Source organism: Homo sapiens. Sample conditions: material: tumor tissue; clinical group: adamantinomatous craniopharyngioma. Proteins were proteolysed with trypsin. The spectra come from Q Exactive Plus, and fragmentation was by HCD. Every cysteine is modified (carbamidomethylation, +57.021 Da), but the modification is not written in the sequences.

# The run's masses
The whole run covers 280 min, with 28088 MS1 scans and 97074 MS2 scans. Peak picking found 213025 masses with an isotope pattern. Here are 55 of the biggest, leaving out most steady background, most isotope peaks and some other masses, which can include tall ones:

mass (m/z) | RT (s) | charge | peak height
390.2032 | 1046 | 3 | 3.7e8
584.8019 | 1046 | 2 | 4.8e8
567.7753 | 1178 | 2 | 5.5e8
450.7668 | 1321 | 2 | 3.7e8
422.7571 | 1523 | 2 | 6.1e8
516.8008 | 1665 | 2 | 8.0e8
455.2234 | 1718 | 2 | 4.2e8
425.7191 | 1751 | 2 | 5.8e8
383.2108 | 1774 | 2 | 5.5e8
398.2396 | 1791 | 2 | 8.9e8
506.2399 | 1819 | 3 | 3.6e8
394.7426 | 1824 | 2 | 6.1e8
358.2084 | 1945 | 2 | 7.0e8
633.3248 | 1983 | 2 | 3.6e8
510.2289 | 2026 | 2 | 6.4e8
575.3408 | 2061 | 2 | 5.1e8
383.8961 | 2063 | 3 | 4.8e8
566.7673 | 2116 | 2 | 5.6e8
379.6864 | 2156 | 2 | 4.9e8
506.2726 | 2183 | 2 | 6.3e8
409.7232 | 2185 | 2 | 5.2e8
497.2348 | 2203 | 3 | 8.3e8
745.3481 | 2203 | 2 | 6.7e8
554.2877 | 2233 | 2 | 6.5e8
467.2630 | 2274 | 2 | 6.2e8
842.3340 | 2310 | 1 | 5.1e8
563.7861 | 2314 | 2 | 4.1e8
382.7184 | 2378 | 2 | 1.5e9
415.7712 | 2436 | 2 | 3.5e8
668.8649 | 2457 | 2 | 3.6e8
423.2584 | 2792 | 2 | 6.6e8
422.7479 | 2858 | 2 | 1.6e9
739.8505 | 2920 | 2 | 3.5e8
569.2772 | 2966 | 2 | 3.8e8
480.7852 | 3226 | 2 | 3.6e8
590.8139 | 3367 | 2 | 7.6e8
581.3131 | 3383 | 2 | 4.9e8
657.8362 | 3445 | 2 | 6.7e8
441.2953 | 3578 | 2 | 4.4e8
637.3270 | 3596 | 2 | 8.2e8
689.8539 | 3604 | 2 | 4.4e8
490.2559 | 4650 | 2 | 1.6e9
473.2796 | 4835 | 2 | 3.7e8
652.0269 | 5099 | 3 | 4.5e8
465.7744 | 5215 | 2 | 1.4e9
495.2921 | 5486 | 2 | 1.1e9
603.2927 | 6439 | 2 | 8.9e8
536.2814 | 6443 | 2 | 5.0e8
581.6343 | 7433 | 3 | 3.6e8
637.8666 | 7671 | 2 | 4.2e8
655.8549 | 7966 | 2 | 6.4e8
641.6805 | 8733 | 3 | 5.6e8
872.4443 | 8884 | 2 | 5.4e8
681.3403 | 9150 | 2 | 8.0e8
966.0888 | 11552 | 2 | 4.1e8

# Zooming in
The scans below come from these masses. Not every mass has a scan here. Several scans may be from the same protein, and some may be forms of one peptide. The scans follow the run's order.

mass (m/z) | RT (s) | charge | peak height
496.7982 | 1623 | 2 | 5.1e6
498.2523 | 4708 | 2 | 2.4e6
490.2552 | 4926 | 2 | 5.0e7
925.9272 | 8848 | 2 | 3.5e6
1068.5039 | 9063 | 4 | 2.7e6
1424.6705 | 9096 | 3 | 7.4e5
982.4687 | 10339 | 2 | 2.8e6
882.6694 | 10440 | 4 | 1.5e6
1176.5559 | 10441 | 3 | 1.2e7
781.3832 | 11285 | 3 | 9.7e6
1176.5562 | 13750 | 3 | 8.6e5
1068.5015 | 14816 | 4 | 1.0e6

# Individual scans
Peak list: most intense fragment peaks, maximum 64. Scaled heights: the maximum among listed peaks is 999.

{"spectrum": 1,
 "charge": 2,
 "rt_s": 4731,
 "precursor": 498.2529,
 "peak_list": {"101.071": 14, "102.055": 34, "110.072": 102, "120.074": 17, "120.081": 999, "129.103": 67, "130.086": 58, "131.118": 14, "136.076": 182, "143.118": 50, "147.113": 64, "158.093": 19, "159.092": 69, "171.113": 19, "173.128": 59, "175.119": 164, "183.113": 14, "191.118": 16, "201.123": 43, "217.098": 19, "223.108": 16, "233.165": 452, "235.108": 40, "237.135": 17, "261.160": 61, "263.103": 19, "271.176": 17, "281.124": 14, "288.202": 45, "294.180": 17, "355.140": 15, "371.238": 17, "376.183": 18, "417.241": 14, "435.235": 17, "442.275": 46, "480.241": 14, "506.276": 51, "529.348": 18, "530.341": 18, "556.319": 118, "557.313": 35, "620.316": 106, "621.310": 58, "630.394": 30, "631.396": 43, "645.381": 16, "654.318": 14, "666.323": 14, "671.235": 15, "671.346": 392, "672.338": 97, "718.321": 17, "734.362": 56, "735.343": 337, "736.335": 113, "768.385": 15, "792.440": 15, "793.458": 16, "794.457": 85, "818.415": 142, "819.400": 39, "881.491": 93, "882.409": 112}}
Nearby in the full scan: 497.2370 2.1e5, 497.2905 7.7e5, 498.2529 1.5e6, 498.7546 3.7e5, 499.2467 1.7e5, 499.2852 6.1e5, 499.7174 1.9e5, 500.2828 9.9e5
Ranked matches:
1. LFDNAM(ox)LR - 99%
From: Somatotropin (GH1, P01241) (or a close relative)
Peak labels: imm(F) 120.081, y1-NH3 158.093, y1 175.119, a2 233.165, internal FD-CO 235.108, b2 261.160, internal FD 263.103, y2-NH3 271.176, y2 288.202, y3-CH4SO 371.238, b3 376.183, y3 435.235, y4-CH4SO 442.275, y4 506.276, y5-CH4SO 556.319, y5 620.316, y6-CH4SO 671.346, y6-NH3 718.321, y6 735.343, y7-CH4SO 818.415, y7 882.409

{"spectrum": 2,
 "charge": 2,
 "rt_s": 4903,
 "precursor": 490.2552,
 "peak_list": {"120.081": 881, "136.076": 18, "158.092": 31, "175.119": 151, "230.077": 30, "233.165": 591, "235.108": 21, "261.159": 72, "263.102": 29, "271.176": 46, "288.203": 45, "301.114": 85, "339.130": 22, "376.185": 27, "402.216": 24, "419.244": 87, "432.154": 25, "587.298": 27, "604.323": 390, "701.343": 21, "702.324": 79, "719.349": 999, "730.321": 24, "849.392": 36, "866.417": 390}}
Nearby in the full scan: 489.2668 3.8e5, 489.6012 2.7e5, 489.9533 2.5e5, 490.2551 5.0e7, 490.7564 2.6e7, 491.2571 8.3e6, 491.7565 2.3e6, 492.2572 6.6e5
Compared with scan 1, the neutral mass is about 16.00 Da lighter. Recurring here: that scan's b2, b3, y1 and y2. Shifted by that mass: scan 1's y3 to 419.244, y5 to 604.323, y6 to 719.349, y7 to 866.417.
Ranked matches:
1. LFDNAMLR - 99%
From: Somatotropin (GH1, P01241) (or a close relative)
Peak labels: imm(F) 120.081, y1-NH3 158.092, y1 175.119, internal DN 230.077, a2 233.165, internal FD-CO 235.108, b2 261.159, internal FD 263.102, y2-NH3 271.176, y2 288.203, internal DNA 301.114, b3 376.185, y3-NH3 402.216, y3 419.244, internal DNAM 432.154, y5-NH3 587.298, y5 604.323, y6-H2O 701.343, y6-NH3 702.324, y6 719.349, y7-NH3 849.392, y7 866.417

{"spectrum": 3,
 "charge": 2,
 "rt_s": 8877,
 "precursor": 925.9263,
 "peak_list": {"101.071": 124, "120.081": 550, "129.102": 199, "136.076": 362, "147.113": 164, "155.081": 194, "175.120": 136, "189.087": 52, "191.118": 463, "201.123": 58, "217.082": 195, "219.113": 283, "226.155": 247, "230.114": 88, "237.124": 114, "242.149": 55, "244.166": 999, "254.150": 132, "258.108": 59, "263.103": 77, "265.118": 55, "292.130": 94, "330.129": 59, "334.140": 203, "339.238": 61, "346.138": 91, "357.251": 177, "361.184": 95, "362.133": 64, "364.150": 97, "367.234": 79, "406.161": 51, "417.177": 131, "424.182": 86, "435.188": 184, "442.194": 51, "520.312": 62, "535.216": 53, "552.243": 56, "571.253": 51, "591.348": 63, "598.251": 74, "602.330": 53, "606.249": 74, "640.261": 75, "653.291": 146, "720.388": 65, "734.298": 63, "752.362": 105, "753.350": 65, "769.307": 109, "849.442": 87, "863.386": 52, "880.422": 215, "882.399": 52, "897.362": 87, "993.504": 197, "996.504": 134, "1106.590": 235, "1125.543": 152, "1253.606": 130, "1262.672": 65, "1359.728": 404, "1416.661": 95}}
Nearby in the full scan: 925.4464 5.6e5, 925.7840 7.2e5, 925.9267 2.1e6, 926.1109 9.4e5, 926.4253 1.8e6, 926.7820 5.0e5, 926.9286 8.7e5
Ranked matches:
1. AFDTYQEFEEAYIPK - 99%
From: Somatotropin (GH1, P01241)
Peak labels: imm(Q) 101.071, imm(F) 120.081, y1-H2O 129.102, imm(Y) 136.076, y1 147.113, internal DT-CO 189.087, a2 191.118, internal DT 217.082, b2 219.113, y2-H2O 226.155, internal QE-CO 230.114, internal TY-CO 237.124, y2 244.166, internal QE 258.108, internal FD 263.103, internal TY 265.118, internal YQ 292.130, internal EEA 330.129, b3 334.140, y3-H2O 339.238, internal FDT-H2O 346.138, y3 357.251, internal FDT 364.150, internal EFE 406.161, b4-H2O 417.177, b4 435.188, y4 520.312, y5 591.348, b5 598.251, y6 720.388, y7 849.442, y8 996.504, y9 1125.543, y10 1253.606, y11 1416.661

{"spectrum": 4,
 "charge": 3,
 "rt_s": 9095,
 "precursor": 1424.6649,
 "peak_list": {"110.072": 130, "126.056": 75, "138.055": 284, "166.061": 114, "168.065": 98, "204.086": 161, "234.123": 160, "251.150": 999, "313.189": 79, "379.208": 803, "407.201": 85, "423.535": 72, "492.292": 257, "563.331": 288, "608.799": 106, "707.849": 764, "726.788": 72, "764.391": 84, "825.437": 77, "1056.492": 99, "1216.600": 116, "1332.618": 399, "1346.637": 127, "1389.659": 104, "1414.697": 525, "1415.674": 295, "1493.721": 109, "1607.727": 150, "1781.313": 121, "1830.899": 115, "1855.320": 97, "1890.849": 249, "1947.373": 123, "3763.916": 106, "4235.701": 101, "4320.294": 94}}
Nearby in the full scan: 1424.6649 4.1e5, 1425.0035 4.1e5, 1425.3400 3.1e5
Ranked matches:
1. LHQLAFDTYQEFN(deam)PQTSLCFSESIPTPSNREETQQK - 50%
2. LHQLAFDTYQEFNPQTSLCFSESIPTPSNREETQQK at M+1 - 30%
A deamidated peptide is hard to tell from a heavier isotope of the unmodified one.
From: a variant or close relative of Somatotropin (GH1, P01241), if the peptide is right
Peak labels (top candidate): imm(H) 110.072, b2 251.150, internal QLA 313.189, b3 379.208, b4 492.292, b5 563.331, y10^2 608.799, y12^2 707.849, y13^2 764.391, b7 825.437, y10 1216.600, y23^2 1332.618, b11 1346.637, y12 1414.697, b12 1493.721, y16 1830.899, y31^2 1855.320, y32^2 1890.849, y33^2 1947.373

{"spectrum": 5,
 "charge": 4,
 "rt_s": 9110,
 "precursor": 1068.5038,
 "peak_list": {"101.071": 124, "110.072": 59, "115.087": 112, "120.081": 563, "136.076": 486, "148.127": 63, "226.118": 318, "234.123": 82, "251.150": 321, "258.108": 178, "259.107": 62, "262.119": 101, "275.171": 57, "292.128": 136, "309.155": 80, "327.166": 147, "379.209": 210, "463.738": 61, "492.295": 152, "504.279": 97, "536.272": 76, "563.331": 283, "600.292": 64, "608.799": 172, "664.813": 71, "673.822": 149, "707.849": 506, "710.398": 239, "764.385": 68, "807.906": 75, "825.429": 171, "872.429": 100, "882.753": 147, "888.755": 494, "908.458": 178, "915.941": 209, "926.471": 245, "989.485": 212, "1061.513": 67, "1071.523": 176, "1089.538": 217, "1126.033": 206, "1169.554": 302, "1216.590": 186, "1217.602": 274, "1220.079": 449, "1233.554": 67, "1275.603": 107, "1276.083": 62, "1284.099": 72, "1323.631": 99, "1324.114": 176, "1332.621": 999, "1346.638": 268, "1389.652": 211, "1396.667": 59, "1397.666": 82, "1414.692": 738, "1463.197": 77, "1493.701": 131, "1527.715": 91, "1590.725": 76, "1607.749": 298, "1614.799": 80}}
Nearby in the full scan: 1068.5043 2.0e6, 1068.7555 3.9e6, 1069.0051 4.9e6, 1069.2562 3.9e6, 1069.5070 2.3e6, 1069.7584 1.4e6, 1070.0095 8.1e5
Ranked matches:
1. LHQLAFDTYQEFNPQTSLCFSESIPTPSNREETQQK - 99%
From: a variant or close relative of Somatotropin (GH1, P01241)
Peak labels: imm(Q) 101.071, imm(H) 110.072, imm(F) 120.081, imm(Y) 136.076, internal PQ 226.118, internal FN-CO 234.123, b2 251.150, internal QE 258.108, internal FN 262.119, y2 275.171, internal YQ 292.128, internal PQT-H2O 309.155, internal PQT 327.166, b3 379.209, b8^2 463.738, b4 492.295, y4 504.279, b9-H2O^2 536.272, b5 563.331, b10-H2O^2 600.292, y10^2 608.799, b11-H2O^2 664.813, b11^2 673.822, y12^2 707.849, b6 710.398, y13^2 764.385, y14^2 807.906, b7 825.429, y15^2 872.429, y23^3 888.755, b8-H2O 908.458, y16^2 915.941, b8 926.471, y17^2 989.485, b9-H2O 1071.523, b9 1089.538, y19^2 1126.033, y20^2 1169.554, y10 1216.590, b10 1217.602, y21^2 1220.079, y22-NH3^2 1275.603, y22^2 1284.099, y23-H2O^2 1323.631, y23-NH3^2 1324.114, y23^2 1332.621, b11 1346.638, y24^2 1389.652, y12-H2O 1396.667, y12-NH3 1397.666, y12 1414.692, y25^2 1463.197, b12 1493.701, y26^2 1527.715, b13-NH3 1590.725, b13 1607.749, y14 1614.799

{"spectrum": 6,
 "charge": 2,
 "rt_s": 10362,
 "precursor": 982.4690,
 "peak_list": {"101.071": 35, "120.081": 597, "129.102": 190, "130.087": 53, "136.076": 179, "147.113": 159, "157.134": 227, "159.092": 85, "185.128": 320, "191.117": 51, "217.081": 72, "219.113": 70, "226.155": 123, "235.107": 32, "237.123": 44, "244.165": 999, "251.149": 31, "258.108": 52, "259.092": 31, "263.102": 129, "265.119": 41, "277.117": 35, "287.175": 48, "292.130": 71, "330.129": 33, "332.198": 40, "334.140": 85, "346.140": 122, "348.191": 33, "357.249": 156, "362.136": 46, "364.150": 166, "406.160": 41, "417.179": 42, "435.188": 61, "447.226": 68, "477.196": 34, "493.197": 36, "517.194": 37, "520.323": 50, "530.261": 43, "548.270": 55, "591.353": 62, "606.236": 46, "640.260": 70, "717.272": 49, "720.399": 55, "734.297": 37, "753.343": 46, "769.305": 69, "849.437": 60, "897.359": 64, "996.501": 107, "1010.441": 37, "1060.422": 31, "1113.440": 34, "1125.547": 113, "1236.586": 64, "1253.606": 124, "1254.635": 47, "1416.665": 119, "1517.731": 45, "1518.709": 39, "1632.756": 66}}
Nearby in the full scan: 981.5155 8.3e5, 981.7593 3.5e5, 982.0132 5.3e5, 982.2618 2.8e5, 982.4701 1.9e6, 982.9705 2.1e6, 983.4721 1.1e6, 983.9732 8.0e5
Relative to scan 3, the neutral mass is about 113.09 Da heavier. Recurring here: scan 3's y4, y5, y6, y7, y8, y9, y10 and y11. Moved by the same mass: scan 3's b2 to 332.198 (b3 here), b3 to 447.226 (b4 here), b4 to 548.270 (b5 here).
Ranked matches:
1. LAFDTYQEFEEAYIPK - 99%
From: Somatotropin (GH1, P01241)
Peak labels: imm(Q) 101.071, imm(F) 120.081, y1-H2O 129.102, y1-NH3 130.087, imm(Y) 136.076, y1 147.113, a2 157.134, b2 185.128, internal AF-CO 191.117, internal DT 217.081, internal AF 219.113, y2-H2O 226.155, internal AY 235.107, internal TY-CO 237.123, y2 244.165, internal QE 258.108, internal EE 259.092, internal FD 263.102, internal TY 265.119, internal EF 277.117, internal YQ 292.130, internal EEA 330.129, b3 332.198, internal AFD 334.140, internal FDT-H2O 346.140, internal AYI 348.191, y3 357.249, internal FDT 364.150, internal EFE 406.160, internal AFDT 435.188, b4 447.226, internal FEEA 477.196, internal EEAY 493.197, y4 520.323, b5-H2O 530.261, b5 548.270, y5 591.353, y6 720.399, y7 849.437, y8 996.501, y9 1125.547, y10-NH3 1236.586, y10 1253.606, y11 1416.665, y12 1517.731, y13 1632.756

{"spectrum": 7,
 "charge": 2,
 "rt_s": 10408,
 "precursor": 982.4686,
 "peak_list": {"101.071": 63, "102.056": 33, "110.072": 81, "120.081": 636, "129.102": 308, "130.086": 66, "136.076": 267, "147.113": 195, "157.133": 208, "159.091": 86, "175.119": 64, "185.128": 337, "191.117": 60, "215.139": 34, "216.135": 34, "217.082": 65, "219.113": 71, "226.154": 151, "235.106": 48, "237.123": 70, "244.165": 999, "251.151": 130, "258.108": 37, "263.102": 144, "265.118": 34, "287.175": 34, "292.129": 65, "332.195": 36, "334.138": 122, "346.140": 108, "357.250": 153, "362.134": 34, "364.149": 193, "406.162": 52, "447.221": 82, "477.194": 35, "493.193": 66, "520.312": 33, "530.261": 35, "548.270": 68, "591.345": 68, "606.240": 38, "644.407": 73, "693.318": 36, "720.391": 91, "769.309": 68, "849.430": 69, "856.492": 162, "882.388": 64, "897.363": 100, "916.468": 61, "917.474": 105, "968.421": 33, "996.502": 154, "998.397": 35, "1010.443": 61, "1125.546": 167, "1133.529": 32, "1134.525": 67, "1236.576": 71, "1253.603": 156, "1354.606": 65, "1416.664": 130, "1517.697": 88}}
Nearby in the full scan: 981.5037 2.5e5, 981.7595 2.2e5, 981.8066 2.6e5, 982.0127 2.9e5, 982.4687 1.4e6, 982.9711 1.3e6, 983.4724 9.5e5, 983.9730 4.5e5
The same precursor as scan 6. The peaks in common include that scan's y4, y5, y6, y7, y8, y9, y10 and y11.
Ranked matches:
1. LAFDTYQEFEEAYIPK - 99%
From: Somatotropin (GH1, P01241)
Peak labels: imm(Q) 101.071, imm(E) 102.056, imm(F) 120.081, y1-H2O 129.102, y1-NH3 130.086, imm(Y) 136.076, y1 147.113, a2 157.133, b2 185.128, internal AF-CO 191.117, internal DT 217.082, internal AF 219.113, y2-H2O 226.154, internal AY 235.106, internal TY-CO 237.123, y2 244.165, internal QE 258.108, internal FD 263.102, internal TY 265.118, internal YQ 292.129, b3 332.195, internal AFD 334.138, internal FDT-H2O 346.140, y3 357.250, internal FDT 364.149, internal EFE 406.162, b4 447.221, internal FEEA 477.194, internal EEAY 493.193, y4 520.312, b5-H2O 530.261, b5 548.270, y5 591.345, b6-H2O 693.318, y6 720.391, y7 849.430, y8 996.502, y9 1125.546, y10-NH3 1236.576, y10 1253.603, y11 1416.664, y12 1517.697

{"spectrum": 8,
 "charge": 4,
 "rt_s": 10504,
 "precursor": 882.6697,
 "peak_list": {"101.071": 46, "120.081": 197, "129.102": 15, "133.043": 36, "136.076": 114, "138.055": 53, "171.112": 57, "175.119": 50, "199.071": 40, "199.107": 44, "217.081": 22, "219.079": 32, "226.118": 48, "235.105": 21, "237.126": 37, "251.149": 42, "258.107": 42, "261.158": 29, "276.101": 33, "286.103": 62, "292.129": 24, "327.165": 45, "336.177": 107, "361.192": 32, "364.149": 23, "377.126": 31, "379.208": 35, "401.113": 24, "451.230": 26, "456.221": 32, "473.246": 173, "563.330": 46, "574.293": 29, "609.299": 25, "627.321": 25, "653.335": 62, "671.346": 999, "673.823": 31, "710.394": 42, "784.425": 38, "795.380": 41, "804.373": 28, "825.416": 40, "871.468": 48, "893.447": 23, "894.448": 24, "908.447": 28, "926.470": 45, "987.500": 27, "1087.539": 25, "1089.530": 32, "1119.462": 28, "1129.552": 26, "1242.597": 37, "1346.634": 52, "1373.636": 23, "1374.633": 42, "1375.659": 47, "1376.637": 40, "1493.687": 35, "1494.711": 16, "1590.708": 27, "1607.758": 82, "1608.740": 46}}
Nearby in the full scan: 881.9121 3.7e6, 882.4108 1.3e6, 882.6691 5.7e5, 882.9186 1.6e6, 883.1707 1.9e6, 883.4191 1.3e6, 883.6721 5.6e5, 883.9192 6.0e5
Compared with scan 5, this peptide measures about 743.34 Da lighter. The peaks in common include scan 5's b6, b7, b8, b9, b11, b11^2, b12 and b13. Moved by the same mass, divided by the ion's charge: that scan's y10 to 473.246 (y4 here), y10^2 to 237.126 (y4^2 here), y12 to 671.346 (y6 here), y12^2 to 336.177 (y6^2 here), y14 to 871.468 (y8 here).
Ranked matches:
1. LHQLAFDTYQEFNPQTSLCFSESIPTPSNR - 99%
From: a variant or close relative of Somatotropin (GH1, P01241)
Peak labels: imm(Q) 101.071, imm(F) 120.081, imm(C(cam)) 133.043, imm(Y) 136.076, internal PT-CO 171.112, y1 175.119, internal DT-H2O 199.071, internal PT 199.107, internal DT 217.081, internal PQ 226.118, internal FS 235.105, y4^2 237.126, b2 251.149, internal QE 258.107, internal YQ 292.129, internal PQT 327.165, y6^2 336.177, b3-H2O 361.192, internal FDT 364.149, b3 379.208, y4-NH3 456.221, y4 473.246, b5 563.330, y5 574.293, b10^2 609.299, y6-H2O 653.335, y6 671.346, b11^2 673.823, b6 710.394, y7 784.425, b13-H2O^2 795.380, b13^2 804.373, b7 825.416, y8 871.468, b8-H2O 908.447, b8 926.470, y10 1087.539, b9 1089.530, b11 1346.634, y12-H2O 1376.637, b12 1493.687, b13-NH3 1590.708, b13 1607.758

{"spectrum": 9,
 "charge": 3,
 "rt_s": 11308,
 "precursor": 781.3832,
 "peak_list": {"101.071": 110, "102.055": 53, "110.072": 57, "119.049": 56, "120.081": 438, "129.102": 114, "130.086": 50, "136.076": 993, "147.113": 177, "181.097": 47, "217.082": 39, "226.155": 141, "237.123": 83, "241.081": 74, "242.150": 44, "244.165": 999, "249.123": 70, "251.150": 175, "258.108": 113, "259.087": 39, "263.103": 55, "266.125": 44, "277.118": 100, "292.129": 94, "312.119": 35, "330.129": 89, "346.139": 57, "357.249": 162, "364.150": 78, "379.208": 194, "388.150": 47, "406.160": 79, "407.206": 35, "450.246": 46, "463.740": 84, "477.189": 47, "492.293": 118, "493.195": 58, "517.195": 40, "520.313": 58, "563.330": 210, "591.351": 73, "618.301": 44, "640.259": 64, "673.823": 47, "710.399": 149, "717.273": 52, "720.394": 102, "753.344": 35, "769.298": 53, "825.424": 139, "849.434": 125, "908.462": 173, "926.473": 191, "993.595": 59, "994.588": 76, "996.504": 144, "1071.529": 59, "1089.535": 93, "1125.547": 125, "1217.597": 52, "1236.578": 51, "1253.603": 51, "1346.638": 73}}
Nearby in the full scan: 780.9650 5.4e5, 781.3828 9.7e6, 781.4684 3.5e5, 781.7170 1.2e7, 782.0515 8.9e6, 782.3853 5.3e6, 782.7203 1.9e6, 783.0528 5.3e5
Compared with scan 6, the neutral mass is about 378.20 Da heavier. The peaks in common include scan 6's y3, y4, y5, y6, y7, y8, y9 and y10. Moved by the same mass: that scan's b2 to 563.330 (b5 here), b3 to 710.399 (b6 here), b4 to 825.424 (b7 here), b5 to 926.473 (b8 here).
Ranked matches:
1. LHQLAFDTYQEFEEAYIPK - 99%
From: Somatotropin (GH1, P01241)
Peak labels: imm(Q) 101.071, imm(E) 102.055, imm(H) 110.072, imm(F) 120.081, y1-H2O 129.102, y1-NH3 130.086, imm(Y) 136.076, y1 147.113, internal DT 217.082, y2-H2O 226.155, internal QL 242.150, y2 244.165, internal EF-CO 249.123, b2 251.150, internal QE 258.108, internal FD 263.103, internal HQ 266.125, internal EF 277.118, internal YQ 292.129, internal EEA-H2O 312.119, internal EEA 330.129, internal FDT-H2O 346.139, y3 357.249, internal FDT 364.150, b3 379.208, internal EFE-H2O 388.150, internal EFE 406.160, internal HQLA 450.246, b8^2 463.740, b4 492.293, internal EEAY 493.195, y4 520.313, b5 563.330, y5 591.351, y10-H2O^2 618.301, b11^2 673.823, b6 710.399, y6 720.394, b7 825.424, y7 849.434, b8-H2O 908.462, b8 926.473, y8 996.504, b9-H2O 1071.529, b9 1089.535, y9 1125.547, b10 1217.597, y10-NH3 1236.578, y10 1253.603, b11 1346.638

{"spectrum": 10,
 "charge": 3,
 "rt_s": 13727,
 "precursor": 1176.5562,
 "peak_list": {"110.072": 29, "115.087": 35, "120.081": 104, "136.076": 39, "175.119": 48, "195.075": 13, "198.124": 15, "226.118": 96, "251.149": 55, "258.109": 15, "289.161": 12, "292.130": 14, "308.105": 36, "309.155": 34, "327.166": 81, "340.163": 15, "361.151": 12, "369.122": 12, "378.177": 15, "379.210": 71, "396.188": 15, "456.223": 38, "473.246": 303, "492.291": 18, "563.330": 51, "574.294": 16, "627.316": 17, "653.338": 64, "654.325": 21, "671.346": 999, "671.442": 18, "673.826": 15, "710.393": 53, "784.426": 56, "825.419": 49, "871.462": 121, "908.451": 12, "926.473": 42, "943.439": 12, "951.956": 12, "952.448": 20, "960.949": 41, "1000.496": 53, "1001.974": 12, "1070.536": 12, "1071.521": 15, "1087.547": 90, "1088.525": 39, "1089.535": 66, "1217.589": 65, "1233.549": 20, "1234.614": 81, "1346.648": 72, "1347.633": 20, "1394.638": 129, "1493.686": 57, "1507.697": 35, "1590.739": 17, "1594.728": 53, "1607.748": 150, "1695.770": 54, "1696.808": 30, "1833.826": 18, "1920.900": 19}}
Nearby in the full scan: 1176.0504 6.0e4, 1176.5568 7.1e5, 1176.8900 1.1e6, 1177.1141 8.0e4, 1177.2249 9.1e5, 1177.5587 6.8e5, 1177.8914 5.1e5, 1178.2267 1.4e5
The same neutral mass as scan 8, in a different charge state, but 54 min later. The peaks in common include that scan's b13, y1, y4, y5, y6, y7, y8 and y10.
Ranked matches:
1. LHQLAFDTYQEFNPQTSLCFSESIPTPSNR - 99%
From: a variant or close relative of Somatotropin (GH1, P01241)
Peak labels: imm(H) 110.072, imm(F) 120.081, imm(Y) 136.076, y1 175.119, internal PQ-CO 198.124, internal PQ 226.118, b2 251.149, internal QE 258.109, y2 289.161, internal YQ 292.130, internal CF 308.105, y6-H2O^2 327.166, internal NPQ 340.163, internal SLC 361.151, b3 379.210, y4-NH3 456.223, y4 473.246, b4 492.291, b5 563.330, y5 574.294, y6-H2O 653.338, y6-NH3 654.325, y6 671.346, b11^2 673.826, b6 710.393, y7 784.426, b7 825.419, y8 871.462, b8-H2O 908.451, b8 926.473, y17-H2O^2 951.956, y17-NH3^2 952.448, y17^2 960.949, y9 1000.496, b17-H2O^2 1001.974, b9-H2O 1071.521, y10 1087.547, b9 1089.535, b10 1217.589, y11 1234.614, b11 1346.648, y12 1394.638, b12 1493.686, y13 1507.697, b13-NH3 1590.739, y14 1594.728, b13 1607.748, y15 1695.770, y17 1920.900

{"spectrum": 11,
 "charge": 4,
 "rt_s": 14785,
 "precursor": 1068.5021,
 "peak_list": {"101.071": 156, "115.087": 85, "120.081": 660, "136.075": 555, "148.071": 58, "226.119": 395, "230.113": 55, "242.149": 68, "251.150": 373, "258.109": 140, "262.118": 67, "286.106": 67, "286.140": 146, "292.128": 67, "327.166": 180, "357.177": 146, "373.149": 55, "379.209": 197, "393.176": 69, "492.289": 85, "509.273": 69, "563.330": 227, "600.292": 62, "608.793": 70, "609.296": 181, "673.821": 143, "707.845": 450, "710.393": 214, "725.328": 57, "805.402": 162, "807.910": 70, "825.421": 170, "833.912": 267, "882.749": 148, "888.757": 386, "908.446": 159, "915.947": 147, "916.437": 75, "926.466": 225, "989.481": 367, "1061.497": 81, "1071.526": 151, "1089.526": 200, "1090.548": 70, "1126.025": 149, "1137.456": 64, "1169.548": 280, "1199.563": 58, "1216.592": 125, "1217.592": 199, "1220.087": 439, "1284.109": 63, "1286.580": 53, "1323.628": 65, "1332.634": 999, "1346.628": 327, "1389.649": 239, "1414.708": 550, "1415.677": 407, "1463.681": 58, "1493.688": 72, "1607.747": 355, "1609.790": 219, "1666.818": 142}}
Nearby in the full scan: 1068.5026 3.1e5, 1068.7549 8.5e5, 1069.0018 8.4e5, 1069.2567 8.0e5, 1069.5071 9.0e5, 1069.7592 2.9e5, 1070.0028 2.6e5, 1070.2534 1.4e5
Same precursor as scan 5, but 95 min later. Shared peaks include scan 5's y17^2, y19^2, y20^2, y21^2, y22^2, y23^2, y23^3 and y24^2.
Ranked matches:
1. LHQLAFDTYQEFNPQTSLCFSESIPTPSNREETQQK - 99%
From: a variant or close relative of Somatotropin (GH1, P01241)
Peak labels: imm(Q) 101.071, imm(F) 120.081, imm(Y) 136.075, internal PQ 226.119, internal QT 230.113, internal QL 242.149, b2 251.150, internal QE 258.109, internal FN 262.118, internal TPS 286.140, internal YQ 292.128, internal PQT 327.166, b3 379.209, internal TYQ 393.176, b4 492.289, b5 563.330, b10-H2O^2 600.292, y10^2 608.793, b10^2 609.296, b11^2 673.821, y12^2 707.845, b6 710.393, y14^2 807.910, b7 825.421, y23^3 888.757, b8-H2O 908.446, y16^2 915.947, b8 926.466, y17^2 989.481, y27^3 1061.497, b9-H2O 1071.526, b9 1089.526, y19^2 1126.025, y20^2 1169.548, b10-H2O 1199.563, y10 1216.592, b10 1217.592, y21^2 1220.087, y22^2 1284.109, y23-H2O^2 1323.628, y23^2 1332.634, b11 1346.628, y24^2 1389.649, y12 1414.708, b12 1493.688, b13 1607.747

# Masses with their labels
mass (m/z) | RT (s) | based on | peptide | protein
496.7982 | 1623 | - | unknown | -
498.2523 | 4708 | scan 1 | LFDNAM(ox)LR | GH1 (or a close relative)
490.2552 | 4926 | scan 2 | LFDNAMLR | GH1 (or a close relative)
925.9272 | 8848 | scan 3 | AFDTYQEFEEAYIPK | GH1
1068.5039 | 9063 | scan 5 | LHQLAFDTYQEFNPQTSLCFSESIPTPSNREETQQK | a variant or close relative of GH1
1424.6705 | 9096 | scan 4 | LHQLAFDTYQEFN(deam)PQTSLCFSESIPTPSNREETQQK (uncertain) | a variant or close relative of GH1, if the peptide is right
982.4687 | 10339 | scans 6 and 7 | LAFDTYQEFEEAYIPK | GH1
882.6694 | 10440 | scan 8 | LHQLAFDTYQEFNPQTSLCFSESIPTPSNR | a variant or close relative of GH1
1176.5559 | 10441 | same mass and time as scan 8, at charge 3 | LHQLAFDTYQEFNPQTSLCFSESIPTPSNR | a variant or close relative of GH1
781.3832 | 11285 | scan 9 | LHQLAFDTYQEFEEAYIPK | GH1
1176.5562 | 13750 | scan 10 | LHQLAFDTYQEFNPQTSLCFSESIPTPSNR | a variant or close relative of GH1
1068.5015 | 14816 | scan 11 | LHQLAFDTYQEFNPQTSLCFSESIPTPSNREETQQK | a variant or close relative of GH1

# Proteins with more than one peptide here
- Scans 1, 2, 3, 5, 6, 7, 8, 9, 10 and 11: 6 peptides of Somatotropin (GH1, P01241) or of its close relatives. Scan 4 may belong here too.